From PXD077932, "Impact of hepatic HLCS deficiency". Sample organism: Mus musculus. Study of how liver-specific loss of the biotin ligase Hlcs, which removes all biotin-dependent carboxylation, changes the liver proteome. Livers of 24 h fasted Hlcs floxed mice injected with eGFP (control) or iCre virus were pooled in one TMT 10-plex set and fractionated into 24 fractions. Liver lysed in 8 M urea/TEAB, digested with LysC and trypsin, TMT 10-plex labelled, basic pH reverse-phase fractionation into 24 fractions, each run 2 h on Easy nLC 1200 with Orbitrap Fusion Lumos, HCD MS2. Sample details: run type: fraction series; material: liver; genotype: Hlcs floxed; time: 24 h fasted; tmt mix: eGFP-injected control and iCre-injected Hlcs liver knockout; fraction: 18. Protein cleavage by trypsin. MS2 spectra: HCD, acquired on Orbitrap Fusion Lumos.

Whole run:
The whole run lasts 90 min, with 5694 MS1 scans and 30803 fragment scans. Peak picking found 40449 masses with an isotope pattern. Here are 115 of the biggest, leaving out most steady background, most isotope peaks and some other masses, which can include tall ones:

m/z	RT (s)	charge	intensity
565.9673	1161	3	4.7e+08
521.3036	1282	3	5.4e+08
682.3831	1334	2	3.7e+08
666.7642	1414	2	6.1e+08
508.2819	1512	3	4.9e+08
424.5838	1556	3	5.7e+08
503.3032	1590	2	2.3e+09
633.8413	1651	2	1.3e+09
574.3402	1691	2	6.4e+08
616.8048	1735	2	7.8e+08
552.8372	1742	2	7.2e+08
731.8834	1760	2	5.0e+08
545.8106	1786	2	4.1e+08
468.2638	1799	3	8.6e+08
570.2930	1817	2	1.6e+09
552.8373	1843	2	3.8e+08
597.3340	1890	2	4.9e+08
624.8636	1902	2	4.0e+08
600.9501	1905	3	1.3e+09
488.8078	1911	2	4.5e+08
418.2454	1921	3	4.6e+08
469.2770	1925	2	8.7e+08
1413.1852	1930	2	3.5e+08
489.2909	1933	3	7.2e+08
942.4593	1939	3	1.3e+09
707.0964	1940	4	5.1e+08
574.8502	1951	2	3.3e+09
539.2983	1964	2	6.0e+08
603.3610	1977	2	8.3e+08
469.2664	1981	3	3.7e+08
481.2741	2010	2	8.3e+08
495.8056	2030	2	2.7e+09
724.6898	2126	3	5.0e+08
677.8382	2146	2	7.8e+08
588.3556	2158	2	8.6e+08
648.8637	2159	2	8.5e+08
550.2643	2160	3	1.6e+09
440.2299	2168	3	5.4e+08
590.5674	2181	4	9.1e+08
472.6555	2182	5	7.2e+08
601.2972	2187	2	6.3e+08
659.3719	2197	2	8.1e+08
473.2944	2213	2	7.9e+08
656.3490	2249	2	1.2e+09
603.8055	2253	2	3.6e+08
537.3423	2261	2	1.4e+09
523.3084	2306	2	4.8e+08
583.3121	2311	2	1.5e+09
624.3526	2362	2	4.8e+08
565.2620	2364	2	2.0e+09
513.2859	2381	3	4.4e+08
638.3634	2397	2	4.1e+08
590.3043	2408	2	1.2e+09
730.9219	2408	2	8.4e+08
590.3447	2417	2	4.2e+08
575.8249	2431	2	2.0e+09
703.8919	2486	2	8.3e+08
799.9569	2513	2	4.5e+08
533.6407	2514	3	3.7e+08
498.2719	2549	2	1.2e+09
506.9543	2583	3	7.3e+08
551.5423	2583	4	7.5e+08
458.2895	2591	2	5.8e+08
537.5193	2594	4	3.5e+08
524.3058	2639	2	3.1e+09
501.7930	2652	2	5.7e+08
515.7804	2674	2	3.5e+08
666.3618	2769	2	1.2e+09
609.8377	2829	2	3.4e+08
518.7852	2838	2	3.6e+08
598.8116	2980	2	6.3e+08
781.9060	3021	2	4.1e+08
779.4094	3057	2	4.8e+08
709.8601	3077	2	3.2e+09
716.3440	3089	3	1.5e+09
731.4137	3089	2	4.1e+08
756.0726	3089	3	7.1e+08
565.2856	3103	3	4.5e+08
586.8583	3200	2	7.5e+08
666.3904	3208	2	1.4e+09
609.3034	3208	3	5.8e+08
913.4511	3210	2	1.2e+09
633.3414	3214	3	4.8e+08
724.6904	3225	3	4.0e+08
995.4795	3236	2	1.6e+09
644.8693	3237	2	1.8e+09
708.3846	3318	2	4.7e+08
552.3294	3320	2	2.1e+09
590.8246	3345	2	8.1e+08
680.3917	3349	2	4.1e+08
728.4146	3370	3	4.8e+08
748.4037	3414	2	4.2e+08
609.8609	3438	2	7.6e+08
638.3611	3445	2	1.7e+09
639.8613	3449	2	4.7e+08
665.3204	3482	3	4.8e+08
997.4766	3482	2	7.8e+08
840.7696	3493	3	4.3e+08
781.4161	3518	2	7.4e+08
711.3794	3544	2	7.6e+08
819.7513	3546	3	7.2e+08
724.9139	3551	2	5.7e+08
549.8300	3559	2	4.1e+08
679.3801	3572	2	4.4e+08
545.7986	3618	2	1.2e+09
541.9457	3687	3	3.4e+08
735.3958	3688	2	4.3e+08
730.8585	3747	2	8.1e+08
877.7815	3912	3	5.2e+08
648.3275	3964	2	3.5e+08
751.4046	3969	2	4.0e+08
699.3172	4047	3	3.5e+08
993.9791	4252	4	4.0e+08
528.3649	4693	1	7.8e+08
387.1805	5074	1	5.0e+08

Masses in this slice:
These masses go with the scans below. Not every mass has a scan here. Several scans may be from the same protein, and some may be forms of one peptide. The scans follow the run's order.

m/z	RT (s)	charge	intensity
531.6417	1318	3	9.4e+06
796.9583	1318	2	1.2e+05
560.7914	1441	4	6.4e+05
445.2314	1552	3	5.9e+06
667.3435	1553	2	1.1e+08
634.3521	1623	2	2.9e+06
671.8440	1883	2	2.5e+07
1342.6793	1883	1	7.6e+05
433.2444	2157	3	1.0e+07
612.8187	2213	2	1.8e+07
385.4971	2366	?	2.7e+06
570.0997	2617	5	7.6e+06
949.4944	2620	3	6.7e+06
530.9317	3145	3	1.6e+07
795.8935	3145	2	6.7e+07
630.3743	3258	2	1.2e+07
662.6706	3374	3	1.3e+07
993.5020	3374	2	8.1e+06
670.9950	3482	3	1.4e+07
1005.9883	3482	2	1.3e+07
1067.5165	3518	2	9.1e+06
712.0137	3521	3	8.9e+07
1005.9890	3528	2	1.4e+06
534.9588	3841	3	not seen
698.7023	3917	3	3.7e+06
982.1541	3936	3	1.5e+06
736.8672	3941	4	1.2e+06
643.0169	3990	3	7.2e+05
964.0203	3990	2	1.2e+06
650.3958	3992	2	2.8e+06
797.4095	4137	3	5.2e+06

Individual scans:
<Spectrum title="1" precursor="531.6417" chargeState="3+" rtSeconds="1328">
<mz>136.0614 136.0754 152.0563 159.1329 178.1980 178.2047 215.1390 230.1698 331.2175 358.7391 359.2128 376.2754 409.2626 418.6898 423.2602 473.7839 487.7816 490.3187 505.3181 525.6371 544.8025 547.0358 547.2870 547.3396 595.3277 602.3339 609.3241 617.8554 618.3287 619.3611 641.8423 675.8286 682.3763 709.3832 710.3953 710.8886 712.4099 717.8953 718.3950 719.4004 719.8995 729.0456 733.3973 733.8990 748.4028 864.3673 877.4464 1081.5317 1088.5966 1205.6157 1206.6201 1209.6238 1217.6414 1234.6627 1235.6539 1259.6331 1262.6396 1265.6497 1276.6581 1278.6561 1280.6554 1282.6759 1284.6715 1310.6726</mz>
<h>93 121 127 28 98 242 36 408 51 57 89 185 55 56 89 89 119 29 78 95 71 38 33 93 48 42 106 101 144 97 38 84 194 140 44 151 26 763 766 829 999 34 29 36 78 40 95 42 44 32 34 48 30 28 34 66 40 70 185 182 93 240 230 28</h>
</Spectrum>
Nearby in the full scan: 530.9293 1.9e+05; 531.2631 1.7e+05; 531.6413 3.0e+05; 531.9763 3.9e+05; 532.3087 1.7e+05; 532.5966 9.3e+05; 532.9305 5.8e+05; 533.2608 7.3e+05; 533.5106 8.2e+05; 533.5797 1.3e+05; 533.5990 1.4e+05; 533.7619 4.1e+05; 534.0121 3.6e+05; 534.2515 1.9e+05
Assignment: [TMT6plex]-EK[TMT6plex]EENEK[TMT6plex] (high)
Protein: Proteasome subunit alpha type-7 (Psma7, Q9Z2U0)
Interpreted peaks:
tag ion: 230.1698
a1: 331.2175
b2^2: 358.7391
b1: 359.2128
y1: 376.2754
b3^2: 423.2602
b4^2: 487.7816
y2: 505.3181
parent-H2O^3: 525.6371
b5^2: 544.8025
y3-NH3: 602.3339
b6^2: 609.3241
y6^2: 617.8554
y3: 619.3611
y4: 748.4028
y5: 877.4464
b5: 1088.5966
b6: 1217.6414

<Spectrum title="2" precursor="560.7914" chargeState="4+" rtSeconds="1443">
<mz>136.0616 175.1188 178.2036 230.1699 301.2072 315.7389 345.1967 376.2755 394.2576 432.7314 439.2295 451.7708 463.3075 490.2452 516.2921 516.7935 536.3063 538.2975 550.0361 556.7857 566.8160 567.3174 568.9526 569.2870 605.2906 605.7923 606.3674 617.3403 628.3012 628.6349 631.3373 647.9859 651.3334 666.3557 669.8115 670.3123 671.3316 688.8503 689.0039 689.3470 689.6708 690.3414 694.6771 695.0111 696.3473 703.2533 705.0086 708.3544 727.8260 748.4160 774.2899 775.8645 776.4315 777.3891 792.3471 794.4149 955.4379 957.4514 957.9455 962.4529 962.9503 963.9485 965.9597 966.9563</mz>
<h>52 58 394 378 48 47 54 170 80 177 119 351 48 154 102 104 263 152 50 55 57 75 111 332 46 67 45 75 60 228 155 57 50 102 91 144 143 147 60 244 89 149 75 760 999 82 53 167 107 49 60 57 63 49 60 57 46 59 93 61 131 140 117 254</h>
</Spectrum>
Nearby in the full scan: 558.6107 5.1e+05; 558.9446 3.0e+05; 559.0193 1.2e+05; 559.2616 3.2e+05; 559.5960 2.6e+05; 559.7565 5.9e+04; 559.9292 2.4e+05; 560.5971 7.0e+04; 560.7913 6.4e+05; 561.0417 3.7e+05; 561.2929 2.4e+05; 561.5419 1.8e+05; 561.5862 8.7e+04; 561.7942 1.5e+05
Assignment: [TMT6plex]-AK[TMT6plex]EDETEDRGDC[Carbamidomethyl]K[TMT6plex] (high)
Protein: TP53-binding protein 1 (Tp53bp1, P70399)
Interpreted peaks:
tag ion: 230.1699
b1: 301.2072
y1: 376.2755
b3^2: 394.2576
y5^2: 432.7314
b4^2: 451.7708
y6^2: 490.2452
b5^2: 516.2921
b5^2 M+1: 516.7935
y2: 536.3063
b6^2: 566.8160
b6^2 M+1: 567.3174
b11^3: 568.9526
y8^2: 605.2906
y8^2 M+1: 605.7923
b7^2: 631.3373
y3: 651.3334
y9^2: 669.8115
y9^2 M+1: 670.3123
b8^2: 688.8503
b8^2 M+1: 689.3470
y4-H2O: 690.3414
y4: 708.3544
y6-NH3: 962.4529

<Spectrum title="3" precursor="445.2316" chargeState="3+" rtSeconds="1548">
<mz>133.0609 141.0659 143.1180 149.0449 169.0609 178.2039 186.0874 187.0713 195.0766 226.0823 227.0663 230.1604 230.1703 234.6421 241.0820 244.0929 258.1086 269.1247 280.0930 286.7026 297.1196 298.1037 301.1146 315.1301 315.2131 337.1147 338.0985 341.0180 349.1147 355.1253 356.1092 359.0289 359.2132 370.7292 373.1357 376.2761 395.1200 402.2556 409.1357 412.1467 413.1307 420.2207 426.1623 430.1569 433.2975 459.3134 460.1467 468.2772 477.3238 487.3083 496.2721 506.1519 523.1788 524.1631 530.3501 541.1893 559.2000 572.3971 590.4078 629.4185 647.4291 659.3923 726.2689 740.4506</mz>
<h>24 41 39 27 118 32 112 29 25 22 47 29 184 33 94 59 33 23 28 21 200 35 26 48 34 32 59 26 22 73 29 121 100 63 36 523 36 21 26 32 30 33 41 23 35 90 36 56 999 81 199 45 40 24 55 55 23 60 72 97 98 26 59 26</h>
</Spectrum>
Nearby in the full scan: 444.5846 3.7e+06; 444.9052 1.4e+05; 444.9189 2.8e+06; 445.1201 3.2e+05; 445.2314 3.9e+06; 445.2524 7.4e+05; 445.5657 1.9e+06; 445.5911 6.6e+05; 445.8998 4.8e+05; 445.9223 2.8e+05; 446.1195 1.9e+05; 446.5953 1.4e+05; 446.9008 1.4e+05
Assignment: EGQEDQGLTK[TMT6plex] (high)
Protein: Polypyrimidine tract-binding protein 1 (Ptbp1, P17225) (or a close relative)
Interpreted peaks:
b2-H2O: 169.0609
int. GQ: 186.0874
b2: 187.0713
y2-H2O^2: 230.1604
tag ion: 230.1703
int. DQ: 244.0929
int. QE: 258.1086
y3-H2O^2: 286.7026
b3-H2O: 297.1196
b3-NH3: 298.1037
int. DQG: 301.1146
b3: 315.1301
y4-H2O^2: 315.2131
int. QED-H2O: 355.1253
int. QED: 373.1357
y1: 376.2761
b4-H2O: 426.1623
int. GQED: 430.1569
y2-H2O: 459.3134
y2: 477.3238
b5-H2O: 541.1893
b5: 559.2000
y3-H2O: 572.3971
y3: 590.4078
y4-H2O: 629.4185
y4: 647.4291
b7-H2O: 726.2689

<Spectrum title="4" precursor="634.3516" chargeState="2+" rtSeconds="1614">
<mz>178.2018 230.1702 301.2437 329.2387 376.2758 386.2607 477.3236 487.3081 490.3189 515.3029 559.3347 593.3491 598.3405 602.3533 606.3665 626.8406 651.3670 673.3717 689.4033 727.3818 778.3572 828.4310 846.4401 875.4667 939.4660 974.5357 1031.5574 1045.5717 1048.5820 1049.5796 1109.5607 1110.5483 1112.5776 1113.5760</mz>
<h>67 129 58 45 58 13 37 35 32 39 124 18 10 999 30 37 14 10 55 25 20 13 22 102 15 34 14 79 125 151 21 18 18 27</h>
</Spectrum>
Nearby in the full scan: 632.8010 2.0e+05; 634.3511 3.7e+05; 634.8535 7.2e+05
Assignment: [TMT6plex]-VGEM[Oxidation]ETK[TMT6plex] (fairly high)
Protein: KH domain-containing RNA-binding protein QKI (Qki, Q9QYS9)
Interpreted peaks:
tag ion: 230.1702
a1: 301.2437
b1: 329.2387
y1: 376.2758
b2: 386.2607
y2: 477.3236
a3: 487.3081
b3: 515.3029
b4-CH4SO: 598.3405
parent-CH4SO^2: 602.3533
y3: 606.3665
y4-CH4SO: 689.4033
b5-CH4SO: 727.3818
b6-CH4SO: 828.4310
y6-CH4SO: 875.4667
y6: 939.4660

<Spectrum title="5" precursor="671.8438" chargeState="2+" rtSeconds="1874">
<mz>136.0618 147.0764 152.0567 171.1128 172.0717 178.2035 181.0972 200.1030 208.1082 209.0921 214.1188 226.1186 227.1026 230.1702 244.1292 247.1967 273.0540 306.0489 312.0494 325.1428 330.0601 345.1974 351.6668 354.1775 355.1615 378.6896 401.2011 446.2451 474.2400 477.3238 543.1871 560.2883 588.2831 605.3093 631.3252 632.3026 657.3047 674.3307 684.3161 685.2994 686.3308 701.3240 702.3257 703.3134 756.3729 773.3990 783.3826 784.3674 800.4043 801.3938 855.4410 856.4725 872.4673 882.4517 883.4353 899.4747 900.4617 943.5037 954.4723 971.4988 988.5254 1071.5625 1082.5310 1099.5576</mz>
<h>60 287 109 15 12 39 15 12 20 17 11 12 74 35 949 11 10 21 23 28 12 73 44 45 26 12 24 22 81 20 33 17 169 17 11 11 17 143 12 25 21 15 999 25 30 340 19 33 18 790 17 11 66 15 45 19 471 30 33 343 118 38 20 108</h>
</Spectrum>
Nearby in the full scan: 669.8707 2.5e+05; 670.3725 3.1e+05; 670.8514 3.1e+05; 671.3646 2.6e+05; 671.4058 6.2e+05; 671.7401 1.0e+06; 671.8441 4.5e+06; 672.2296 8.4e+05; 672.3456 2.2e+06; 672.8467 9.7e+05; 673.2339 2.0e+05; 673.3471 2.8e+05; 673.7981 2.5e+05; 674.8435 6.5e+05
Assignment: [TMT6plex]-DENNVVAQPQ (high)
Protein: Zinc-alpha-2-glycoprotein (Azgp1, Q64726)
Interpreted peaks:
y1: 147.0764
int. VA: 171.1128
int. AQ: 200.1030
int. NV: 214.1188
y2-H2O: 226.1186
y2-NH3: 227.1026
tag ion: 230.1702
y2: 244.1292
b1: 345.1974
y3-H2O: 354.1775
y3-NH3: 355.1615
a2: 446.2451
b2: 474.2400
a3: 560.2883
b3: 588.2831
a4: 674.3307
b4-H2O: 684.3161
b4-NH3: 685.2994
b4: 702.3257
a5: 773.3990
b5-H2O: 783.3826
b5-NH3: 784.3674
b5: 801.3938
a6: 872.4673
b6-H2O: 882.4517
b6-NH3: 883.4353
b6: 900.4617
a7: 943.5037
b7-NH3: 954.4723
b7: 971.4988
a8: 1071.5625
b8-NH3: 1082.5310
b8: 1099.5576

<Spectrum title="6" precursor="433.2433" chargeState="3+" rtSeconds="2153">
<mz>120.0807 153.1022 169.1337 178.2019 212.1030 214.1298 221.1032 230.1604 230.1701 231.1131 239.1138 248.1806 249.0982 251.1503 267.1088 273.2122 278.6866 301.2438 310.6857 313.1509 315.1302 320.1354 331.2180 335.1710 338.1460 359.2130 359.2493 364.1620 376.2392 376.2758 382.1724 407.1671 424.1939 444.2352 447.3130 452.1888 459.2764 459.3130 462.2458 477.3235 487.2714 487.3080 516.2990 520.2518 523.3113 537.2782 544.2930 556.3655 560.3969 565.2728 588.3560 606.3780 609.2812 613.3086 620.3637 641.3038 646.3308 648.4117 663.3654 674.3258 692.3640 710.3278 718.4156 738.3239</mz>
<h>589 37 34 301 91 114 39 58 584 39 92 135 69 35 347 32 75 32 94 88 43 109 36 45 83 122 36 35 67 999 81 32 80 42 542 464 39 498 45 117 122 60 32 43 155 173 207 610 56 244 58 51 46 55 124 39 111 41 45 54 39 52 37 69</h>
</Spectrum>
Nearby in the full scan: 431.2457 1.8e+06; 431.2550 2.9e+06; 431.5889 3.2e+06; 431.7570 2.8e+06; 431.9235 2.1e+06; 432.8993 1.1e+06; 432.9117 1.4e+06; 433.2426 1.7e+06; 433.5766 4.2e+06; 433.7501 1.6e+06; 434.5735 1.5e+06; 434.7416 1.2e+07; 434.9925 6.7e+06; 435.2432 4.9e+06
Assignment: HEANLLPM[Oxidation]K[TMT6plex] (high)
Protein: Growth arrest-specific protein 2 (Gas2, P11862)
Interpreted peaks:
tag ion: 230.1701
a2: 239.1138
b2-H2O: 249.0982
b2: 267.1088
y3-CH4SO^2: 278.6866
y3^2: 310.6857
int. EAN: 315.1302
b3-H2O: 320.1354
b3: 338.1460
y1-NH3: 359.2493
y1: 376.2758
a4: 424.1939
b4: 452.1888
y2-CH4SO: 459.3130
y2: 523.3113
a5: 537.2782
y3-CH4SO: 556.3655
b5: 565.2728
y3: 620.3637

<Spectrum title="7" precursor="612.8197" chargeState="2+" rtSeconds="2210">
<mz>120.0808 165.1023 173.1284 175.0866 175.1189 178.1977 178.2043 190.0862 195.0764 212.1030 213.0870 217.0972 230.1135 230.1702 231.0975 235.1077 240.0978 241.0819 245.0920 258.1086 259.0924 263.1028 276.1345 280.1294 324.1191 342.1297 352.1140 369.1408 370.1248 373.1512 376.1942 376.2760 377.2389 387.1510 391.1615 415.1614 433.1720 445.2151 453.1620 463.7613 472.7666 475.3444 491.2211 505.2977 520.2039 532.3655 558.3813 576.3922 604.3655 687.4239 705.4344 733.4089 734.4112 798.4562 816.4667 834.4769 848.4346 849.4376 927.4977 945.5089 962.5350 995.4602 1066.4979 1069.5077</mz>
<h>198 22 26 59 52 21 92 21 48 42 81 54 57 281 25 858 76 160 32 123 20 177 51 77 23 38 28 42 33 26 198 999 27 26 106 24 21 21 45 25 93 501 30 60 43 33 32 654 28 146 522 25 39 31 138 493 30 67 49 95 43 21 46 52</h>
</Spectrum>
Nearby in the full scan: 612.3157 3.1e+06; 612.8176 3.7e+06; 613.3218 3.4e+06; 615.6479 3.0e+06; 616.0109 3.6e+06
Assignment: DFQEETVK[TMT6plex] (high)
Protein: La-related protein 1 (Larp1, Q6ZQ58)
Interpreted peaks:
Imm-F: 120.0808
int. ET-H2O: 213.0870
int. QE-CO: 230.1135
tag ion: 230.1702
int. ET: 231.0975
a2: 235.1077
int. QE-H2O: 240.0978
int. EE-H2O: 241.0819
b2-H2O: 245.0920
int. QE: 258.1086
int. EE: 259.0924
b2: 263.1028
int. FQ: 276.1345
int. QEE-H2O: 369.1408
b3-H2O: 373.1512
y1: 376.2760
int. QEE: 387.1510
b3: 391.1615
y6-H2O^2: 472.7666
y2: 475.3444
b4: 520.2039
y3-H2O: 558.3813
y3: 576.3922
y4-H2O: 687.4239
y4: 705.4344
y5-H2O: 816.4667
y5: 834.4769
y6-NH3: 945.5089
y6: 962.5350

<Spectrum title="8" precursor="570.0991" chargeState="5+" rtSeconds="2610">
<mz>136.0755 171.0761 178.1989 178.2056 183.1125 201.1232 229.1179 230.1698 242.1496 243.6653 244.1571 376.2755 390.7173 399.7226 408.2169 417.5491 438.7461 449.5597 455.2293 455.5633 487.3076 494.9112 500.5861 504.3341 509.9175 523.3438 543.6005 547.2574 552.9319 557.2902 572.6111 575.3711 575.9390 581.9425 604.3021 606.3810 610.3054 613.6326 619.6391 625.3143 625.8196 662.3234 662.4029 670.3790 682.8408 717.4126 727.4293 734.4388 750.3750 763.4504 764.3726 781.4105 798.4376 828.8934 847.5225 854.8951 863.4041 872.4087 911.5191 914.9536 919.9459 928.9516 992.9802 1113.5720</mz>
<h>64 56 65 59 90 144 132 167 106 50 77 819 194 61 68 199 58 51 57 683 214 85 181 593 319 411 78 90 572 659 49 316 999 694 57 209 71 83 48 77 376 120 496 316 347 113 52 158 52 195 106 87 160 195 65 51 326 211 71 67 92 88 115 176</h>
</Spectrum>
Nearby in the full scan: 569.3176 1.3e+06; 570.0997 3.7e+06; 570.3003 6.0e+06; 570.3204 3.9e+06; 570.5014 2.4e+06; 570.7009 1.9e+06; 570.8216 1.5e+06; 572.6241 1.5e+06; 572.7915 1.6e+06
Assignment: [TMT6plex]-RAPEEVSDHNYESIQVTSAQK[TMT6plex] (high)
Protein: Delta(3,5)-Delta(2,4)-dienoyl-CoA isomerase, mitochondrial (Ech1, O35459)
Interpreted peaks:
Imm-Y: 136.0755
int. SI-H2O: 183.1125
int. SI: 201.1232
int. EV: 229.1179
tag ion: 230.1698
int. IQ: 242.1496
y2-NH3^2: 244.1571
y1: 376.2755
b9^3: 417.5491
b10^3: 455.5633
y2-NH3: 487.3076
y2: 504.3341
b11^3: 509.9175
b12^3: 552.9319
b8^2: 557.2902
y3: 575.3711
b13^3: 581.9425
b14^3: 619.6391
b9^2: 625.8196
b15^3: 662.3234
y4: 662.4029
b10^2: 682.8408
y5: 763.4504
b11^2: 764.3726
b12^2: 828.8934
b13-H2O^2: 863.4041
b13^2: 872.4087
b6: 911.5191
b14-H2O^2: 919.9459
b14^2: 928.9516
b15^2: 992.9802
b8: 1113.5720

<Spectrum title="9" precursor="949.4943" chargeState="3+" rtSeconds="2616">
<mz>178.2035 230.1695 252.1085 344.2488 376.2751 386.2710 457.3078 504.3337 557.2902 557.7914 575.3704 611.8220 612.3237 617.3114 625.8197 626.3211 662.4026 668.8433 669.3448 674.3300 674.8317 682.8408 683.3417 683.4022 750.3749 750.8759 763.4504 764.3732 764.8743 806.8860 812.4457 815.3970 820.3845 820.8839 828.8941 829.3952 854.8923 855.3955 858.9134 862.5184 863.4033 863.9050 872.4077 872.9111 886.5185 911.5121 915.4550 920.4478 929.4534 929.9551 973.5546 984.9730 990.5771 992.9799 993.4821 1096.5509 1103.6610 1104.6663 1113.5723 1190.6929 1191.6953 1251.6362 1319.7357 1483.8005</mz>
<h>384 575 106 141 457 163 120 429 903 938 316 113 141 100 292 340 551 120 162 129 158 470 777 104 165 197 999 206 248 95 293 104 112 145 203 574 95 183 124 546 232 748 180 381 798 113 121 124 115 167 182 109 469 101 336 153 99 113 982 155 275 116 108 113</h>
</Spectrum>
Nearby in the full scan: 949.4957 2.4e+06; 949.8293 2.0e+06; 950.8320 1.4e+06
The same neutral mass as scan 8, in a different charge state and at about the same time. Recurring here: scan 8's b12^2, b13^2, b15^2, y1, y2, y3, y4 and y5.
Assignment: [TMT6plex]-RAPEEVSDHNYESIQVTSAQK[TMT6plex] (high)
Protein: Delta(3,5)-Delta(2,4)-dienoyl-CoA isomerase, mitochondrial (Ech1, O35459)
Interpreted peaks:
tag ion: 230.1695
int. HN: 252.1085
y1: 376.2751
b1: 386.2710
b2: 457.3078
y2: 504.3337
b8^2: 557.2902
b8^2 M+1: 557.7914
y3: 575.3704
b9-NH3^2: 617.3114
b9^2: 625.8197
b9^2 M+1: 626.3211
y4: 662.4026
b10-NH3^2: 674.3300
b10-NH3^2 M+1: 674.8317
b10^2: 682.8408
b10^2 M+1: 683.3417
b4: 683.4022
y5: 763.4504
b11^2: 764.3732
b11^2 M+1: 764.8743
b5: 812.4457
b12-NH3^2: 820.3845
b12-NH3^2 M+1: 820.8839
b12^2: 828.8941
y6: 862.5184
b13-H2O^2: 863.4033
b13^2: 872.4077
b6: 911.5121
y7-NH3: 973.5546
y7: 990.5771
b15^2: 992.9799
b8-NH3: 1096.5509
y8: 1103.6610
y8 M+1: 1104.6663
b8: 1113.5723
y9: 1190.6929
y10: 1319.7357

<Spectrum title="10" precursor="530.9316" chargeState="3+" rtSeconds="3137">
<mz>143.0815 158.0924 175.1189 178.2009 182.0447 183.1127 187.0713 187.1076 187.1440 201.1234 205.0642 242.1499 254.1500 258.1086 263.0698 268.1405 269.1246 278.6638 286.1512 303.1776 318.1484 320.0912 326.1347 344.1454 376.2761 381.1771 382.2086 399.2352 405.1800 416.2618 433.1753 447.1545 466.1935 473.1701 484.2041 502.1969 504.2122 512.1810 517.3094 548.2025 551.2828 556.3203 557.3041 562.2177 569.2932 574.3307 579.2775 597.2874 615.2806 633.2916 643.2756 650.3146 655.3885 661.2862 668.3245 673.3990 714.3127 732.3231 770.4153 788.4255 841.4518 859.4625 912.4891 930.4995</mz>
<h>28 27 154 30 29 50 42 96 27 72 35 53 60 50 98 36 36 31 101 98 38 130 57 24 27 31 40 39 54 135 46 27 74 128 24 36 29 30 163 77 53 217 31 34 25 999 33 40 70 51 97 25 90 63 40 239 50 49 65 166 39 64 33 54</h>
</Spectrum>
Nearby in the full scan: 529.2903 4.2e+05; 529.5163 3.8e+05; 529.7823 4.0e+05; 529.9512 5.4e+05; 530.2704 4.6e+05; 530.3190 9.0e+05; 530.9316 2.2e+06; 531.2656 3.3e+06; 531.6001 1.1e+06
Assignment: EVDM[Oxidation]GLAADVGTLQR (high)
Protein: Delta(3,5)-Delta(2,4)-dienoyl-CoA isomerase, mitochondrial (Ech1, O35459)
Interpreted peaks:
int. AA: 143.0815
y1-NH3: 158.0924
y1: 175.1189
int. AD: 187.0713
a2: 201.1234
int. M[Oxidation]G: 205.0642
int. LQ: 242.1499
int. AAD: 258.1086
int. DM[Oxidation]: 263.0698
y5-H2O^2: 278.6638
y2-NH3: 286.1512
y2: 303.1776
int. M[Oxidation]GL: 318.1484
int. DM[Oxidation]G: 320.0912
b3-H2O: 326.1347
b3: 344.1454
y3-NH3: 399.2352
y3: 416.2618
int. DM[Oxidation]GL: 433.1753
b4-H2O: 473.1701
b5-CH4SO: 484.2041
y4: 517.3094
b5: 548.2025
y5-H2O: 556.3203
y5-NH3: 557.3041
y5: 574.3307
b6-CH4SO: 597.2874
a6: 633.2916
b6-H2O: 643.2756
y6-H2O: 655.3885
b6: 661.2862
b7-CH4SO: 668.3245
y6: 673.3990
b7-H2O: 714.3127
b7: 732.3231
y7-H2O: 770.4153
y7: 788.4255
y8-H2O: 841.4518
y8: 859.4625
y9-H2O: 912.4891
y9: 930.4995

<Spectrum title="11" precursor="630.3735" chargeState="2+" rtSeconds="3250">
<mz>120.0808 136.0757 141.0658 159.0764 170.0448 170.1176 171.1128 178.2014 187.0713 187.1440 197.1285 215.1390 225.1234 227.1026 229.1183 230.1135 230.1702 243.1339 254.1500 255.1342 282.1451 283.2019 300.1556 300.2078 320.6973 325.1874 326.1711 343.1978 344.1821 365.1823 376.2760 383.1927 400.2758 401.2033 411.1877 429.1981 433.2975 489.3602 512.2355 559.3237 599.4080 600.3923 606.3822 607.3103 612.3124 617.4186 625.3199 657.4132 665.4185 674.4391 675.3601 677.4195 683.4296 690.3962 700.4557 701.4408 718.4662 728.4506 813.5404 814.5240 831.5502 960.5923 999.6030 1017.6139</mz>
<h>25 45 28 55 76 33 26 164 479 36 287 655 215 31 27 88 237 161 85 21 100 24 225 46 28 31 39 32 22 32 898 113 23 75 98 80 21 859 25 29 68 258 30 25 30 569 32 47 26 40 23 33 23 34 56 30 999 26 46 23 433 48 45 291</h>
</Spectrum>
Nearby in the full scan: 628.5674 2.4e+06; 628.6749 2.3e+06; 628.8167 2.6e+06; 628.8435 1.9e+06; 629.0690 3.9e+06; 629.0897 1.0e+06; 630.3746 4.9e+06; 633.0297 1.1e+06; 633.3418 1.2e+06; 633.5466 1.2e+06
Assignment: EIGELTQLK[TMT6plex] (high)
Protein: Ras suppressor protein 1 (Rsu1, Q01730)
Interpreted peaks:
int. GE-CO: 159.0764
int. IG: 171.1128
int. GE: 187.0713
a2: 215.1390
b2-H2O: 225.1234
int. TQ: 230.1135
tag ion: 230.1702
b2: 243.1339
b3-H2O: 282.1451
b3: 300.1556
int. LTQ-H2O: 325.1874
int. ELT-H2O: 326.1711
int. LTQ: 343.1978
int. ELT: 344.1821
y1: 376.2760
a4: 401.2033
b4-H2O: 411.1877
b4: 429.1981
y2: 489.3602
y3-H2O: 599.4080
y3-NH3: 600.3923
y3: 617.4186
b6-H2O: 625.3199
y4-H2O: 700.4557
y4-NH3: 701.4408
y4: 718.4662
y5-H2O: 813.5404
y5-NH3: 814.5240
y5: 831.5502
y6: 960.5923
y7-H2O: 999.6030
y7: 1017.6139

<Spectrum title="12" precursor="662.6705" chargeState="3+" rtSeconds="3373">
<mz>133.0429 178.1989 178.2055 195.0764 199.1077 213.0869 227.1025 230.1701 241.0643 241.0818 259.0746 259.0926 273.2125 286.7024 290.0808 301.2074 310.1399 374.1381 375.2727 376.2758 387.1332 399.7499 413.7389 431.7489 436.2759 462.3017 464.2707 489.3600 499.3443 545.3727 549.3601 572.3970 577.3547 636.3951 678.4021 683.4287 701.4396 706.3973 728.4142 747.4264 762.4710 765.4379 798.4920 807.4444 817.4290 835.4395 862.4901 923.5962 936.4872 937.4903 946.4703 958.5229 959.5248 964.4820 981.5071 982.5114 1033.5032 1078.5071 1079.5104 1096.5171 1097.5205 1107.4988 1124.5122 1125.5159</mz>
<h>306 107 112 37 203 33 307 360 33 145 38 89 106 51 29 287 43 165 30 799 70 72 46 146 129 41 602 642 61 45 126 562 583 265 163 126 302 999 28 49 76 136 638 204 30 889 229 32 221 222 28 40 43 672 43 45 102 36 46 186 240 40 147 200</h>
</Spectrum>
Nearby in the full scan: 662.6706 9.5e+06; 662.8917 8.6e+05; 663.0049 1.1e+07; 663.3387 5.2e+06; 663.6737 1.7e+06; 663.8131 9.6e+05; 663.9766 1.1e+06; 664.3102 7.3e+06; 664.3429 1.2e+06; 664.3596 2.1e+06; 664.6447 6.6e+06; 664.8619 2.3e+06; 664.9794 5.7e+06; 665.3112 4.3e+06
Assignment: [TMT6plex]-AYLEEEC[Carbamidomethyl]PEM[Oxidation]LK[TMT6plex] (high)
Protein: Zinc-alpha-2-glycoprotein (Azgp1, Q64726)
Interpreted peaks:
Imm-C(cam): 133.0429
int. PE-CO: 199.1077
int. PE: 227.1025
tag ion: 230.1701
int. EE-H2O: 241.0818
int. EE: 259.0926
a1: 273.2125
int. EC[Carbamidomethyl]: 290.0808
b1: 301.2074
int. PEM[Oxidation]: 374.1381
y1: 376.2758
int. EC[Carbamidomethyl]P: 387.1332
y5-CH4SO^2: 399.7499
y5^2: 431.7489
a2: 436.2759
b2: 464.2707
y2: 489.3600
a3: 549.3601
y3-CH4SO: 572.3970
b3: 577.3547
y3: 636.3951
a4: 678.4021
y4-CH4SO: 701.4396
b4: 706.3973
y4-H2O: 747.4264
y4: 765.4379
y5-CH4SO: 798.4920
a5: 807.4444
b5-H2O: 817.4290
b5: 835.4395
y5: 862.4901
a6: 936.4872
a6 M+1: 937.4903
b6-H2O: 946.4703
y6-CH4SO: 958.5229
y6-CH4SO M+1: 959.5248
b6: 964.4820
a7: 1096.5171
a7 M+1: 1097.5205
b7: 1124.5122
b7 M+1: 1125.5159

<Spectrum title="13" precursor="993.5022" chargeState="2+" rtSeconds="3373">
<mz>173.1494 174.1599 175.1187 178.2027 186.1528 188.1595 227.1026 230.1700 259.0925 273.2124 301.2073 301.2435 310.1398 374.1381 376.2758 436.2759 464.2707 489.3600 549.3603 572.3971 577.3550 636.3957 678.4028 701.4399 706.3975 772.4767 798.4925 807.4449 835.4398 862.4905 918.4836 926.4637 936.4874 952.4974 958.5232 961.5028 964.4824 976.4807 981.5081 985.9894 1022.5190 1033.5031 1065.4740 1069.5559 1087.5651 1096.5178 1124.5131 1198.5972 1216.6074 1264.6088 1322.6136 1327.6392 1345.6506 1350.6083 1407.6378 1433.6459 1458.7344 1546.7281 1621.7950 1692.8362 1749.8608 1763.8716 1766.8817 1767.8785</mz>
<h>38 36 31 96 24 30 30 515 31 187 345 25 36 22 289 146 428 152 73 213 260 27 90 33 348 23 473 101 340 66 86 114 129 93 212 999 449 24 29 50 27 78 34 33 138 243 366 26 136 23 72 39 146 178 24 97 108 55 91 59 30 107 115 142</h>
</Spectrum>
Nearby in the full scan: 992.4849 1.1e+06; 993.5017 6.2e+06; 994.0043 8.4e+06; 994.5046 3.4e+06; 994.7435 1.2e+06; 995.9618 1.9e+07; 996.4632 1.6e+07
Same neutral mass as scan 12, in a different charge state and at about the same time. Shared peaks include scan 12's b4, b5, b6, b7, y1, y2, y3 and y5.
Assignment: [TMT6plex]-AYLEEEC[Carbamidomethyl]PEM[Oxidation]LK[TMT6plex] (high)
Protein: Zinc-alpha-2-glycoprotein (Azgp1, Q64726)
Interpreted peaks:
int. PE: 227.1026
tag ion: 230.1700
int. EE: 259.0925
a1: 273.2124
b1: 301.2073
int. PEM[Oxidation]: 374.1381
y1: 376.2758
a2: 436.2759
b2: 464.2707
y2: 489.3600
a3: 549.3603
y3-CH4SO: 572.3971
b3: 577.3550
y3: 636.3957
a4: 678.4028
y4-CH4SO: 701.4399
b4: 706.3975
y5-CH4SO: 798.4925
a5: 807.4449
b5: 835.4398
y5: 862.4905
a6: 936.4874
y6-CH4SO: 958.5232
parent-CH4SO^2: 961.5028
b6: 964.4824
y6: 1022.5190
y7-CH4SO: 1087.5651
a7: 1096.5178
b7: 1124.5131
y8-CH4SO: 1216.6074
a9: 1322.6136
y9-CH4SO: 1345.6506
b9: 1350.6083
b10-CH4SO: 1433.6459
y10-CH4SO: 1458.7344
b11-CH4SO: 1546.7281
y11-CH4SO: 1621.7950

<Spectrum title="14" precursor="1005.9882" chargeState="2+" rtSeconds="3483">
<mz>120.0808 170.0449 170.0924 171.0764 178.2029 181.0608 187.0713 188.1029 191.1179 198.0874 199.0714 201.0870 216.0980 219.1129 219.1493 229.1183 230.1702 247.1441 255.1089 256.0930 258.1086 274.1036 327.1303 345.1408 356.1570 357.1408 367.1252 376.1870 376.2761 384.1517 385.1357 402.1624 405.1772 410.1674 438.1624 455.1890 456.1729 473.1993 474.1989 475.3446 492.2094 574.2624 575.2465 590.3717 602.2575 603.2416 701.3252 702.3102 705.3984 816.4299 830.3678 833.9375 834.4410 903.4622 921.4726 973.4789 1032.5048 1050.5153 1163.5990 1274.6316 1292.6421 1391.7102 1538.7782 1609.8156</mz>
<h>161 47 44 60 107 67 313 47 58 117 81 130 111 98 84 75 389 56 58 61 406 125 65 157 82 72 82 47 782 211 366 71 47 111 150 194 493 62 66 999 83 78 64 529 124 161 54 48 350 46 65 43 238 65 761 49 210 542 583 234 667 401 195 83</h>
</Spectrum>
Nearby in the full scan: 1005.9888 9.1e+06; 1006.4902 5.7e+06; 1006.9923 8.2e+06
Assignment: QSGEAFVELESEDDVK[TMT6plex] (high)
Protein: Heterogeneous nuclear ribonucleoprotein F (Hnrnpf, Q9Z2X1)
Interpreted peaks:
Imm-F: 120.0808
int. GE: 187.0713
a2: 188.1029
int. AF-CO: 191.1179
b2-H2O: 198.0874
b2-NH3: 199.0714
int. EA: 201.0870
b2: 216.0980
int. AF: 219.1129
int. FV-CO: 219.1493
int. VE: 229.1183
tag ion: 230.1702
int. FV: 247.1441
b3-H2O: 255.1089
b3-NH3: 256.0930
int. GEA: 258.1086
int. SGE: 274.1036
int. SGEA: 345.1408
int. FVE: 376.1870
y1: 376.2761
b4-H2O: 384.1517
b4-NH3: 385.1357
b4: 402.1624
int. GEAF: 405.1772
b5-H2O: 455.1890
b5-NH3: 456.1729
b5: 473.1993
y2: 475.3446
y3: 590.3717
b6-H2O: 602.2575
b6-NH3: 603.2416
b7-H2O: 701.3252
b7-NH3: 702.3102
y4: 705.3984
y5-H2O: 816.4299
b8-H2O: 830.3678
y5: 834.4410
y6-H2O: 903.4622
y6: 921.4726
y7-H2O: 1032.5048
y7: 1050.5153
y8: 1163.5990
y9-H2O: 1274.6316
y9: 1292.6421
y10: 1391.7102
y11: 1538.7782
y12: 1609.8156

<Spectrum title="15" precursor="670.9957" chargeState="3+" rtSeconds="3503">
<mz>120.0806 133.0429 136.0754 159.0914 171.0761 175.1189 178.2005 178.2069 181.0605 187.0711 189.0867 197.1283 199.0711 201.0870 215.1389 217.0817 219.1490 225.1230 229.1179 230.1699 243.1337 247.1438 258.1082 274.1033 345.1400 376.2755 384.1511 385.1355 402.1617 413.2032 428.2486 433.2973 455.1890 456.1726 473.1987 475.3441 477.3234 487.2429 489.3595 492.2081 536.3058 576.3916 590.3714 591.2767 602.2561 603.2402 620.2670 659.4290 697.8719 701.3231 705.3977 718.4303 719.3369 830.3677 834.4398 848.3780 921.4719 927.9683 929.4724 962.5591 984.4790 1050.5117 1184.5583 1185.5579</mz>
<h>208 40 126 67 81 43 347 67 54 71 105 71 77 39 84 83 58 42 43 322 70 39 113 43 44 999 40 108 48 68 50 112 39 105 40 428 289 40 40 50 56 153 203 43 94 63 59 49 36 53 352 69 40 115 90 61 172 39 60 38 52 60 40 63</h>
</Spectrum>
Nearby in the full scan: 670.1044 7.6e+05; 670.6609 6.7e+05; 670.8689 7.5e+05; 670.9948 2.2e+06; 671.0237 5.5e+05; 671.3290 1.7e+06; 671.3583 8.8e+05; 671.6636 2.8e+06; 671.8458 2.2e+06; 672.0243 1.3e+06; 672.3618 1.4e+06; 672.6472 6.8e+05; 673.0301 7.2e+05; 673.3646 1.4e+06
The same neutral mass as scan 14, in a different charge state and at about the same time. The peaks in common include that scan's b5, y1, y2, y3, y4, y5, y6 and y7.
Assignment: QSGEAFVELESEDDVK[TMT6plex] (high)
Protein: Heterogeneous nuclear ribonucleoprotein F (Hnrnpf, Q9Z2X1)
Interpreted peaks:
Imm-F: 120.0806
int. GE: 187.0711
int. ES-CO: 189.0867
b2-NH3: 199.0711
int. EA: 201.0870
int. EL-CO: 215.1389
int. ES: 217.0817
int. FV-CO: 219.1490
int. EL-H2O: 225.1230
int. VE: 229.1179
tag ion: 230.1699
int. EL: 243.1337
int. FV: 247.1438
int. GEA: 258.1082
int. SGE: 274.1033
int. SGEA: 345.1400
y1: 376.2755
b4-H2O: 384.1511
b4-NH3: 385.1355
b4: 402.1617
b5-H2O: 455.1890
b5-NH3: 456.1726
b5: 473.1987
y2: 475.3441
y3: 590.3714
b6-H2O: 602.2561
b6-NH3: 603.2402
b6: 620.2670
b7-H2O: 701.3231
y4: 705.3977
b7: 719.3369
b8-H2O: 830.3677
y5: 834.4398
b8: 848.3780
y6: 921.4719
y7: 1050.5117

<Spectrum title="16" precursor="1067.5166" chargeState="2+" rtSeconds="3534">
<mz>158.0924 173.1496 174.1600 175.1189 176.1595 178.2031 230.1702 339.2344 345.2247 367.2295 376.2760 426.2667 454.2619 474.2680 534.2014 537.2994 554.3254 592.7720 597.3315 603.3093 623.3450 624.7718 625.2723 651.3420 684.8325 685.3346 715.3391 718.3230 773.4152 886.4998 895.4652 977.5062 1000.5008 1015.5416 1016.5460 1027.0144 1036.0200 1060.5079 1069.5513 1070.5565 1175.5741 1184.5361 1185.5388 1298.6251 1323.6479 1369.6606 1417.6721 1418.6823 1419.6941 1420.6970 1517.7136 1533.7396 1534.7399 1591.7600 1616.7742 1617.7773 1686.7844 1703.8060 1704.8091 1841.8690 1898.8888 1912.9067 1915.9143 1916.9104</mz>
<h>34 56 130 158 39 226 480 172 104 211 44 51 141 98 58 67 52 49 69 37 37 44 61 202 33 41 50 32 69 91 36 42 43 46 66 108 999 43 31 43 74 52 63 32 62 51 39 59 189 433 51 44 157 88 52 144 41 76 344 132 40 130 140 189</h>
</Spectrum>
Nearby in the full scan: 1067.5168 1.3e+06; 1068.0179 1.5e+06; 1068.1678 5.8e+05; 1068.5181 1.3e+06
Assignment: [TMT6plex]-HSM[Oxidation]NPFC[Carbamidomethyl]EIAVEEAVR (high)
Protein: Electron transfer flavoprotein subunit beta (Etfb, Q9DCW4)
Interpreted peaks:
y1-NH3: 158.0924
y1: 175.1189
tag ion: 230.1702
a1: 339.2344
y3: 345.2247
b1: 367.2295
a2: 426.2667
b2: 454.2619
y4: 474.2680
int. PFC[Carbamidomethyl]E: 534.2014
b3-CH4SO: 537.2994
y5: 603.3093
b8^2: 624.7718
b8^2 M+1: 625.2723
b4-CH4SO: 651.3420
b4: 715.3391
int. PFC[Carbamidomethyl]EIA: 718.3230
y7: 773.4152
y8: 886.4998
b6-CH4SO: 895.4652
y9: 1015.5416
y10: 1175.5741
b8-CH4SO: 1184.5361
b8-CH4SO M+1: 1185.5388
y12: 1419.6941
y13: 1533.7396
y14-CH4SO: 1616.7742
y15-CH4SO: 1703.8060

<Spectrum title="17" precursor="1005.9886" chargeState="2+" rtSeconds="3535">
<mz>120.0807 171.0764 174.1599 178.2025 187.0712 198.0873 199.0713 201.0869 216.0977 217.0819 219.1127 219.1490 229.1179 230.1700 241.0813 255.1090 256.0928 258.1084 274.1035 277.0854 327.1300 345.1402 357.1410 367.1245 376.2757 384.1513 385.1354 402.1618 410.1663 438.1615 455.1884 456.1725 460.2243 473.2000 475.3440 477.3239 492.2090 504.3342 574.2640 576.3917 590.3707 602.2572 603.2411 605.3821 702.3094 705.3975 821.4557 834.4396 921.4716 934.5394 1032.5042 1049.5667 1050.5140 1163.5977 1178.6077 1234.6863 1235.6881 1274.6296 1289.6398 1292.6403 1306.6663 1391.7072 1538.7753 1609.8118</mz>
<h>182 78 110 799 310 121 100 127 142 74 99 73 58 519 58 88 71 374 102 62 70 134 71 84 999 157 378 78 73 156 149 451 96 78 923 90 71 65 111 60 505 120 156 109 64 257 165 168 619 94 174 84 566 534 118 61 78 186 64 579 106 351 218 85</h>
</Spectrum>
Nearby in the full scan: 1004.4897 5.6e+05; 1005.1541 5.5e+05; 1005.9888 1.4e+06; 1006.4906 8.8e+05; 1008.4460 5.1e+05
The same precursor as scan 14. Recurring here: scan 14's y5, y6, y7, y8, y9, y10, y11 and y12.
Assignment: QSGEAFVELESEDDVK[TMT6plex] (high)
Protein: Heterogeneous nuclear ribonucleoprotein F (Hnrnpf, Q9Z2X1)
Interpreted peaks:
Imm-F: 120.0807
int. GE: 187.0712
b2-H2O: 198.0873
b2-NH3: 199.0713
int. EA: 201.0869
b2: 216.0977
int. ES: 217.0819
int. AF: 219.1127
int. VE: 229.1179
tag ion: 230.1700
b3-H2O: 255.1090
b3-NH3: 256.0928
int. GEA: 258.1084
int. SGE: 274.1035
int. SGEA: 345.1402
y1: 376.2757
b4-H2O: 384.1513
b4-NH3: 385.1354
b4: 402.1618
b5-H2O: 455.1884
b5-NH3: 456.1725
b5: 473.2000
y2: 475.3440
y3: 590.3707
b6-H2O: 602.2572
b6-NH3: 603.2411
b7-NH3: 702.3094
y4: 705.3975
y5: 834.4396
y6: 921.4716
y7-H2O: 1032.5042
y7: 1050.5140
y8: 1163.5977
y9-H2O: 1274.6296
y9: 1292.6403
y10: 1391.7072
y11: 1538.7753
y12: 1609.8118

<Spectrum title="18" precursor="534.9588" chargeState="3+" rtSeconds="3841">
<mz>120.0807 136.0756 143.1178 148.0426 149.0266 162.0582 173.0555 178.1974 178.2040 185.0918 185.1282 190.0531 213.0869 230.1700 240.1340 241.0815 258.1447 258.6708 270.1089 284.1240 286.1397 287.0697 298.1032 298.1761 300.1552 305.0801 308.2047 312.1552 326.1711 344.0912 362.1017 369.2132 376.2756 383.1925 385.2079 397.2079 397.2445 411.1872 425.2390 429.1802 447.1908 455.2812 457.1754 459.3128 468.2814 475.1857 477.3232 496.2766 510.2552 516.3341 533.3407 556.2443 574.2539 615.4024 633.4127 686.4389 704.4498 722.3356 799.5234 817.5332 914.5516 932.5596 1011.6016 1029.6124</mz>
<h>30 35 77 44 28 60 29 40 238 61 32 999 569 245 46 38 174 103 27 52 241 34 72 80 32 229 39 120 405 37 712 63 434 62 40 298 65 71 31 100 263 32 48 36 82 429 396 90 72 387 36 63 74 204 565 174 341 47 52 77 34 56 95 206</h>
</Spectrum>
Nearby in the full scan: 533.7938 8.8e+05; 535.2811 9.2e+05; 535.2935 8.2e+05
Assignment: [Acetyl]-M[Oxidation]DGIVPDIAVGTK[TMT6plex] (high)
Protein: Polypyrimidine tract-binding protein 1 (Ptbp1, P17225)
Interpreted peaks:
a1: 162.0582
int. DG: 173.0555
int. PD-CO: 185.0918
int. IA: 185.1282
b1: 190.0531
int. PD: 213.0869
tag ion: 230.1700
int. VGT-H2O: 240.1340
b2-CH4SO: 241.0815
int. VGT: 258.1447
y3-H2O^2: 258.6708
int. DGI: 286.1397
b2-H2O: 287.0697
b3-CH4SO: 298.1032
int. DIA: 300.1552
b2: 305.0801
y4-H2O^2: 308.2047
int. VPD: 312.1552
int. PDI: 326.1711
b3-H2O: 344.0912
b3: 362.1017
y1: 376.2756
int. DGIV: 385.2079
int. PDIA: 397.2079
b4-CH4SO: 411.1872
int. IVPD: 425.2390
a4: 447.1908
b4-H2O: 457.1754
y2-H2O: 459.3128
b4: 475.1857
y2: 477.3232
int. PDIAV: 496.2766
b5-CH4SO: 510.2552
y3-H2O: 516.3341
b5-H2O: 556.2443
b5: 574.2539
y4-H2O: 615.4024
y4: 633.4127
y5-H2O: 686.4389
y5: 704.4498
b7-CH4SO: 722.3356
y6-H2O: 799.5234
y6: 817.5332
y7-H2O: 914.5516
y7: 932.5596
y8-H2O: 1011.6016
y8: 1029.6124

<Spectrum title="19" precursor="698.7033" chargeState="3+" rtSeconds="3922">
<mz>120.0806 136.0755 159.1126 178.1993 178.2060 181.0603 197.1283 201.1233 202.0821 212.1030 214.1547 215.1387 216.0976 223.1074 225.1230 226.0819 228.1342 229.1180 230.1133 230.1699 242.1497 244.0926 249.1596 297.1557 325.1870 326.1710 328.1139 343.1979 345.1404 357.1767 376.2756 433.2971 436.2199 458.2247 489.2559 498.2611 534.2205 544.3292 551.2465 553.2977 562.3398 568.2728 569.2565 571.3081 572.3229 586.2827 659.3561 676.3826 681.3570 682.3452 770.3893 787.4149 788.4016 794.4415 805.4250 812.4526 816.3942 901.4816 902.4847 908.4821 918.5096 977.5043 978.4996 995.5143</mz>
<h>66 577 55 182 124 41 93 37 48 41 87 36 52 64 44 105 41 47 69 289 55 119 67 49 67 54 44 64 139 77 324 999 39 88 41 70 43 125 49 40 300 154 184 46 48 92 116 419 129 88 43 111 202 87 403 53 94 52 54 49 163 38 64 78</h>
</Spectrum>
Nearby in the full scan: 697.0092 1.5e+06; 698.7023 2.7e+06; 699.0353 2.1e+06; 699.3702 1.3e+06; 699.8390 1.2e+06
Assignment: QLTQDLLNSYIENEGK[TMT6plex] (high)
Protein: Heat shock 70 kDa protein 4L (Hspa4l, P48722)
Interpreted peaks:
Imm-Y: 136.0755
int. LT-H2O: 197.1283
int. DL-CO: 201.1233
int. NS: 202.0821
int. TQ-H2O: 212.1030
a2: 214.1547
int. LT: 215.1387
int. QD-CO: 216.0976
b2-NH3: 225.1230
int. LN: 228.1342
int. DL: 229.1180
int. TQ: 230.1133
tag ion: 230.1699
b2: 242.1497
int. QD: 244.0926
b3-H2O: 325.1870
b3-NH3: 326.1710
b3: 343.1979
int. TQD: 345.1404
int. QDL: 357.1767
y1: 376.2756
y2: 433.2971
int. LTQD: 458.2247
y3-H2O: 544.3292
y3: 562.3398
b5-H2O: 568.2728
b5-NH3: 569.2565
b5: 586.2827
y4-NH3: 659.3561
y4: 676.3826
b6-H2O: 681.3570
b6-NH3: 682.3452
y5-H2O: 787.4149
y5-NH3: 788.4016
b7-H2O: 794.4415
y5: 805.4250
b7: 812.4526
y6-NH3: 901.4816
y6-NH3 M+1: 902.4847
b8-H2O: 908.4821
y6: 918.5096
b9-H2O: 995.5143

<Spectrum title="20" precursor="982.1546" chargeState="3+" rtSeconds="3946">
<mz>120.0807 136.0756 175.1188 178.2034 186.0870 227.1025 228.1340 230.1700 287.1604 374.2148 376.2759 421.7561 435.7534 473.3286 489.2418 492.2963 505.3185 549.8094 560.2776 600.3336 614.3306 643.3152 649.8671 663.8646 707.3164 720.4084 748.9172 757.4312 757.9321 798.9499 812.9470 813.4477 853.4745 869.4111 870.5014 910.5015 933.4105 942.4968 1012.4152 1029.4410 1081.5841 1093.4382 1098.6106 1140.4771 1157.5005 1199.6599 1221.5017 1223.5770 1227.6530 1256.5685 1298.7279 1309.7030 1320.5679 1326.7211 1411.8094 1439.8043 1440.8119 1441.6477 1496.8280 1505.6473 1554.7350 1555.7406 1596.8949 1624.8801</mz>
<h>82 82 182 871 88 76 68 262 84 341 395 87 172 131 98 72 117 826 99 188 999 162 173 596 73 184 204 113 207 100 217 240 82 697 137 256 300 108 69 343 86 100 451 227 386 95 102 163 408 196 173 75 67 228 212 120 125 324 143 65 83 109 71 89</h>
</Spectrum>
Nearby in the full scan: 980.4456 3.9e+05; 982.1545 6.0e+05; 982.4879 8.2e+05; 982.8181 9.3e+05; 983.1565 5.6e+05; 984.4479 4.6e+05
Assignment: [TMT6plex]-RVQQEIDEVIGQVQC[Carbamidomethyl]PEM[Oxidation]ADQAR (high)
Protein: Cytochrome P450 (Cyp2d22, Q9JKY7)
Interpreted peaks:
y1: 175.1188
int. GQ: 186.0870
int. PE: 227.1025
int. VQ: 228.1340
tag ion: 230.1700
y3: 374.2148
b5^2: 435.7534
y4: 489.2418
b6^2: 492.2963
b7^2: 549.8094
y5: 560.2776
b8^2: 614.3306
y6-CH4SO: 643.3152
b9^2: 663.8646
y6: 707.3164
b10^2: 720.4084
b11^2: 748.9172
b12^2: 812.9470
b12^2 M+1: 813.4477
b5-NH3: 853.4745
y8-CH4SO: 869.4111
b5: 870.5014
y8: 933.4105
y9-CH4SO: 1029.4410
b7-NH3: 1081.5841
y9: 1093.4382
b7: 1098.6106
y10-CH4SO: 1157.5005
a8: 1199.6599
y10: 1221.5017
b8: 1227.6530
y11-CH4SO: 1256.5685
a9: 1298.7279
b9-NH3: 1309.7030
y11: 1320.5679
b9: 1326.7211
a10: 1411.8094
b10: 1439.8043
b10 M+1: 1440.8119
y13-CH4SO: 1441.6477
b11: 1496.8280
y13: 1505.6473
y14-CH4SO: 1554.7350
y14-CH4SO M+1: 1555.7406
a12: 1596.8949
b12: 1624.8801

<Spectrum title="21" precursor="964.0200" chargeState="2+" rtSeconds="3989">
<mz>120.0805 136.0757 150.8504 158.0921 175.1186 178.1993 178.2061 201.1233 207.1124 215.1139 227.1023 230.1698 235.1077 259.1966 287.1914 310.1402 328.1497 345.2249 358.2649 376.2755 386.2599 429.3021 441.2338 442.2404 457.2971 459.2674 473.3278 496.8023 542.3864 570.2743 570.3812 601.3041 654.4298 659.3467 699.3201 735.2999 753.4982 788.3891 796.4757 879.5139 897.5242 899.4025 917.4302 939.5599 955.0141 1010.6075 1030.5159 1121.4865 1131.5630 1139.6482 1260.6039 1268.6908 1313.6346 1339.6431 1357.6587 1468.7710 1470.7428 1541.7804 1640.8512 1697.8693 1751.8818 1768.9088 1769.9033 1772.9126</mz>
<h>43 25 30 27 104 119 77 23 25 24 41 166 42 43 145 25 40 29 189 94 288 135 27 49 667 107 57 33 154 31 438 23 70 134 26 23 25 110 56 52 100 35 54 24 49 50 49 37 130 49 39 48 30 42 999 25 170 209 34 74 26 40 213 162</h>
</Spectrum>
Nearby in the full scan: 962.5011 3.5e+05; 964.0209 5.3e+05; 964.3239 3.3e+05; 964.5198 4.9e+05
Assignment: [TMT6plex]-GVALPETIEEAENLGR (high)
Protein: Solute carrier family 22 member 1 (Slc22a1, O08966)
Interpreted peaks:
y1-NH3: 158.0921
y1: 175.1186
y2-NH3: 215.1139
int. PE: 227.1023
tag ion: 230.1698
a1: 259.1966
b1: 287.1914
int. PET-H2O: 310.1402
int. PET: 328.1497
y3: 345.2249
a2: 358.2649
b2: 386.2599
a3: 429.3021
int. LPET: 441.2338
y4-NH3: 442.2404
b3: 457.2971
y4: 459.2674
a4: 542.3864
int. PETIE: 570.2743
b4: 570.3812
y6: 659.3467
int. PETIEE: 699.3201
y7: 788.3891
b6: 796.4757
b7-H2O: 879.5139
b7: 897.5242
y8: 917.4302
parent-H2O^2: 955.0141
b8: 1010.6075
y9: 1030.5159
y10: 1131.5630
b9: 1139.6482
y11: 1260.6039
b10: 1268.6908
y12-H2O: 1339.6431
y12: 1357.6587
b12: 1468.7710
y13: 1470.7428
y14: 1541.7804
y15: 1640.8512

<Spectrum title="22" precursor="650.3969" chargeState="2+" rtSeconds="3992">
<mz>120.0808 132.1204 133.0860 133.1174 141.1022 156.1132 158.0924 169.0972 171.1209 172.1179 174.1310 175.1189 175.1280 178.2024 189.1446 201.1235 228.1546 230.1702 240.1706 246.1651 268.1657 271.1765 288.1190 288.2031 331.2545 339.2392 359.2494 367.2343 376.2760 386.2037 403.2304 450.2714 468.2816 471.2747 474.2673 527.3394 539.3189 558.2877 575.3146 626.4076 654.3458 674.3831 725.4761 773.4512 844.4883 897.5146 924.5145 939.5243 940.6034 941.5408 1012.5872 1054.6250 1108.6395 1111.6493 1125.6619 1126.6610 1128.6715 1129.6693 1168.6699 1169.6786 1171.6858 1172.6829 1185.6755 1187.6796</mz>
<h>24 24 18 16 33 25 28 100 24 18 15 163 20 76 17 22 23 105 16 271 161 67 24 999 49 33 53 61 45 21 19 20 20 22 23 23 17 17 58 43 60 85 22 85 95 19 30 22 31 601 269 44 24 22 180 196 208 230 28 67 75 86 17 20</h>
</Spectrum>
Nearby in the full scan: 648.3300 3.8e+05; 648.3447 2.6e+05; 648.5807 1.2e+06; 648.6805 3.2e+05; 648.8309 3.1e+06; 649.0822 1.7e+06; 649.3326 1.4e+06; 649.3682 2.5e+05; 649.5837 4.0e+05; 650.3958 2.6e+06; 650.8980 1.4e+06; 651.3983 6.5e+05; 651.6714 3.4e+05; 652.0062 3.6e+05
Assignment: no reliable match

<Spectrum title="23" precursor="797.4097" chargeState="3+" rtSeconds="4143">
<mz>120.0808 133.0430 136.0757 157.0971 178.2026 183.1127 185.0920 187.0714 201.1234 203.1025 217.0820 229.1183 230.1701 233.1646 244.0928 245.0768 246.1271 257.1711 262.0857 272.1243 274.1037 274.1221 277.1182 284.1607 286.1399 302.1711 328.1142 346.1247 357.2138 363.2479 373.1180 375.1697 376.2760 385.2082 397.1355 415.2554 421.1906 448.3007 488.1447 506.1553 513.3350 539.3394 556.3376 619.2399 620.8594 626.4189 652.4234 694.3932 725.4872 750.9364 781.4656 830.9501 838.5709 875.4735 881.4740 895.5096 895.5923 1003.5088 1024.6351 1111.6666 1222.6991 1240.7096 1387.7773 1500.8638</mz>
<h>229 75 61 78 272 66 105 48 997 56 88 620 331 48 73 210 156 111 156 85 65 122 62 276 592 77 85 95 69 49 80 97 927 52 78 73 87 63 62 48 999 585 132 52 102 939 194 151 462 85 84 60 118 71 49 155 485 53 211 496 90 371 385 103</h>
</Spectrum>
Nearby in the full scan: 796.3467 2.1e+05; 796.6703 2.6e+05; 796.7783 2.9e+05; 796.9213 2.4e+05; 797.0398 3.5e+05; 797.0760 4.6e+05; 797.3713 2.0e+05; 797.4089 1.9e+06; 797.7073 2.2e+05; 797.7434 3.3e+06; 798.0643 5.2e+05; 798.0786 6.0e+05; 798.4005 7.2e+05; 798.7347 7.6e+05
Assignment: DLGVDETC[Carbamidomethyl]LFESEGLVLHK[TMT6plex] (high)
Protein: Growth arrest-specific protein 2 (Gas2, P11862)
Interpreted peaks:
Imm-F: 120.0808
Imm-C(cam): 133.0430
int. GV: 157.0971
int. EG: 187.0714
a2: 201.1234
int. ES: 217.0820
b2: 229.1183
tag ion: 230.1701
int. DE: 245.0768
int. C[Carbamidomethyl]L-CO: 246.1271
y2^2: 257.1711
int. TC[Carbamidomethyl]: 262.0857
int. GVD: 272.1243
int. SEG: 274.1037
int. C[Carbamidomethyl]L: 274.1221
int. FE: 277.1182
b3: 286.1399
int. DET-H2O: 328.1142
int. DET: 346.1247
a4: 357.2138
y4^2: 363.2479
int. TC[Carbamidomethyl]L: 375.1697
y1: 376.2760
b4: 385.2082
int. C[Carbamidomethyl]LF: 421.1906
y6^2: 448.3007
int. DETC[Carbamidomethyl]: 506.1553
y2: 513.3350
y8^2: 556.3376
y9^2: 620.8594
y3: 626.4189
y10^2: 694.3932
y4: 725.4872
y11^2: 750.9364
y12^2: 830.9501
y5: 838.5709
y13^2: 881.4740
y6: 895.5923
y15^2: 1003.5088
y7: 1024.6351
y8: 1111.6666
y9-H2O: 1222.6991
y9: 1240.7096
y10: 1387.7773
y11: 1500.8638

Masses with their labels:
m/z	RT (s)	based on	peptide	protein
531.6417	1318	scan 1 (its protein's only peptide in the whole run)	[TMT6plex]-EK[TMT6plex]EENEK[TMT6plex]	Psma7 (rests on one peptide)
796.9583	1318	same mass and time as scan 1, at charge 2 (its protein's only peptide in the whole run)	[TMT6plex]-EK[TMT6plex]EENEK[TMT6plex]	Psma7 (rests on one peptide)
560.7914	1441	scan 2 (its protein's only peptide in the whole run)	[TMT6plex]-AK[TMT6plex]EDETEDRGDC[Carbamidomethyl]K[TMT6plex]	Tp53bp1 (rests on one peptide)
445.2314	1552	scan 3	EGQEDQGLTK[TMT6plex]	Ptbp1 (or a close relative)
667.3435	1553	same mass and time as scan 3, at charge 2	EGQEDQGLTK[TMT6plex]	Ptbp1 (or a close relative)
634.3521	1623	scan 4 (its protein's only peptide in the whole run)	[TMT6plex]-VGEM[Oxidation]ETK[TMT6plex]	Qki (rests on one peptide)
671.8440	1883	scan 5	[TMT6plex]-DENNVVAQPQ	Azgp1
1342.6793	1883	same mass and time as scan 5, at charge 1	[TMT6plex]-DENNVVAQPQ	Azgp1
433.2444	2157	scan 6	HEANLLPM[Oxidation]K[TMT6plex]	Gas2
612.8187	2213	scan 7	DFQEETVK[TMT6plex]	Larp1
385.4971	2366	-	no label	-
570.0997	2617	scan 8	[TMT6plex]-RAPEEVSDHNYESIQVTSAQK[TMT6plex]	Ech1
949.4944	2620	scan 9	[TMT6plex]-RAPEEVSDHNYESIQVTSAQK[TMT6plex]	Ech1
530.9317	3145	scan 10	EVDM[Oxidation]GLAADVGTLQR	Ech1
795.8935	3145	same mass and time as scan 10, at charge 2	EVDM[Oxidation]GLAADVGTLQR	Ech1
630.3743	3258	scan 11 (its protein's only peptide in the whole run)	EIGELTQLK[TMT6plex]	Rsu1 (rests on one peptide)
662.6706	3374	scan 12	[TMT6plex]-AYLEEEC[Carbamidomethyl]PEM[Oxidation]LK[TMT6plex]	Azgp1
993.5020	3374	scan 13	[TMT6plex]-AYLEEEC[Carbamidomethyl]PEM[Oxidation]LK[TMT6plex]	Azgp1
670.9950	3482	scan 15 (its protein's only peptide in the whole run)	QSGEAFVELESEDDVK[TMT6plex]	Hnrnpf (rests on one peptide)
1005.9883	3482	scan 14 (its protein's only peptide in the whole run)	QSGEAFVELESEDDVK[TMT6plex]	Hnrnpf (rests on one peptide)
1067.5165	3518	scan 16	[TMT6plex]-HSM[Oxidation]NPFC[Carbamidomethyl]EIAVEEAVR	Etfb
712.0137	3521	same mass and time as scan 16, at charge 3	[TMT6plex]-HSM[Oxidation]NPFC[Carbamidomethyl]EIAVEEAVR	Etfb
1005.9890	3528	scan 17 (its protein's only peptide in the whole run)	QSGEAFVELESEDDVK[TMT6plex]	Hnrnpf (rests on one peptide)
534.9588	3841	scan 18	[Acetyl]-M[Oxidation]DGIVPDIAVGTK[TMT6plex]	Ptbp1
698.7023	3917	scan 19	QLTQDLLNSYIENEGK[TMT6plex]	Hspa4l
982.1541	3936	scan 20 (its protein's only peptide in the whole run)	[TMT6plex]-RVQQEIDEVIGQVQC[Carbamidomethyl]PEM[Oxidation]ADQAR	Cyp2d22 (rests on one peptide)
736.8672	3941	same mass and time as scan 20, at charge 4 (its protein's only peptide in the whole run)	[TMT6plex]-RVQQEIDEVIGQVQC[Carbamidomethyl]PEM[Oxidation]ADQAR	Cyp2d22 (rests on one peptide)
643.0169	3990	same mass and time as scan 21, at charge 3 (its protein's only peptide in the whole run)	[TMT6plex]-GVALPETIEEAENLGR	Slc22a1 (rests on one peptide)
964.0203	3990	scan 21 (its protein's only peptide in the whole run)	[TMT6plex]-GVALPETIEEAENLGR	Slc22a1 (rests on one peptide)
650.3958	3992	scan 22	no label	-
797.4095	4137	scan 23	DLGVDETC[Carbamidomethyl]LFESEGLVLHK[TMT6plex]	Gas2

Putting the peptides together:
- Scans 3 and 18: 2 peptides of Polypyrimidine tract-binding protein 1 (Ptbp1, P17225). These scans cover residues 1-13 and 443-452 of its 555 residues. 1 of the peptides could also come from a close relative.
- Scans 5, 12 and 13: 2 peptides of Zinc-alpha-2-glycoprotein (Azgp1, Q64726). These scans cover residues 175-186 and 298-307 of its 307 residues.
- Scans 6 and 23: 2 peptides of Growth arrest-specific protein 2 (Gas2, P11862). These scans cover residues 30-38 and 123-141 of its 314 residues.
- Scans 8, 9 and 10: 2 peptides of Delta(3,5)-Delta(2,4)-dienoyl-CoA isomerase, mitochondrial (Ech1, O35459). These scans cover residues 44-64 and 196-210 of its 327 residues.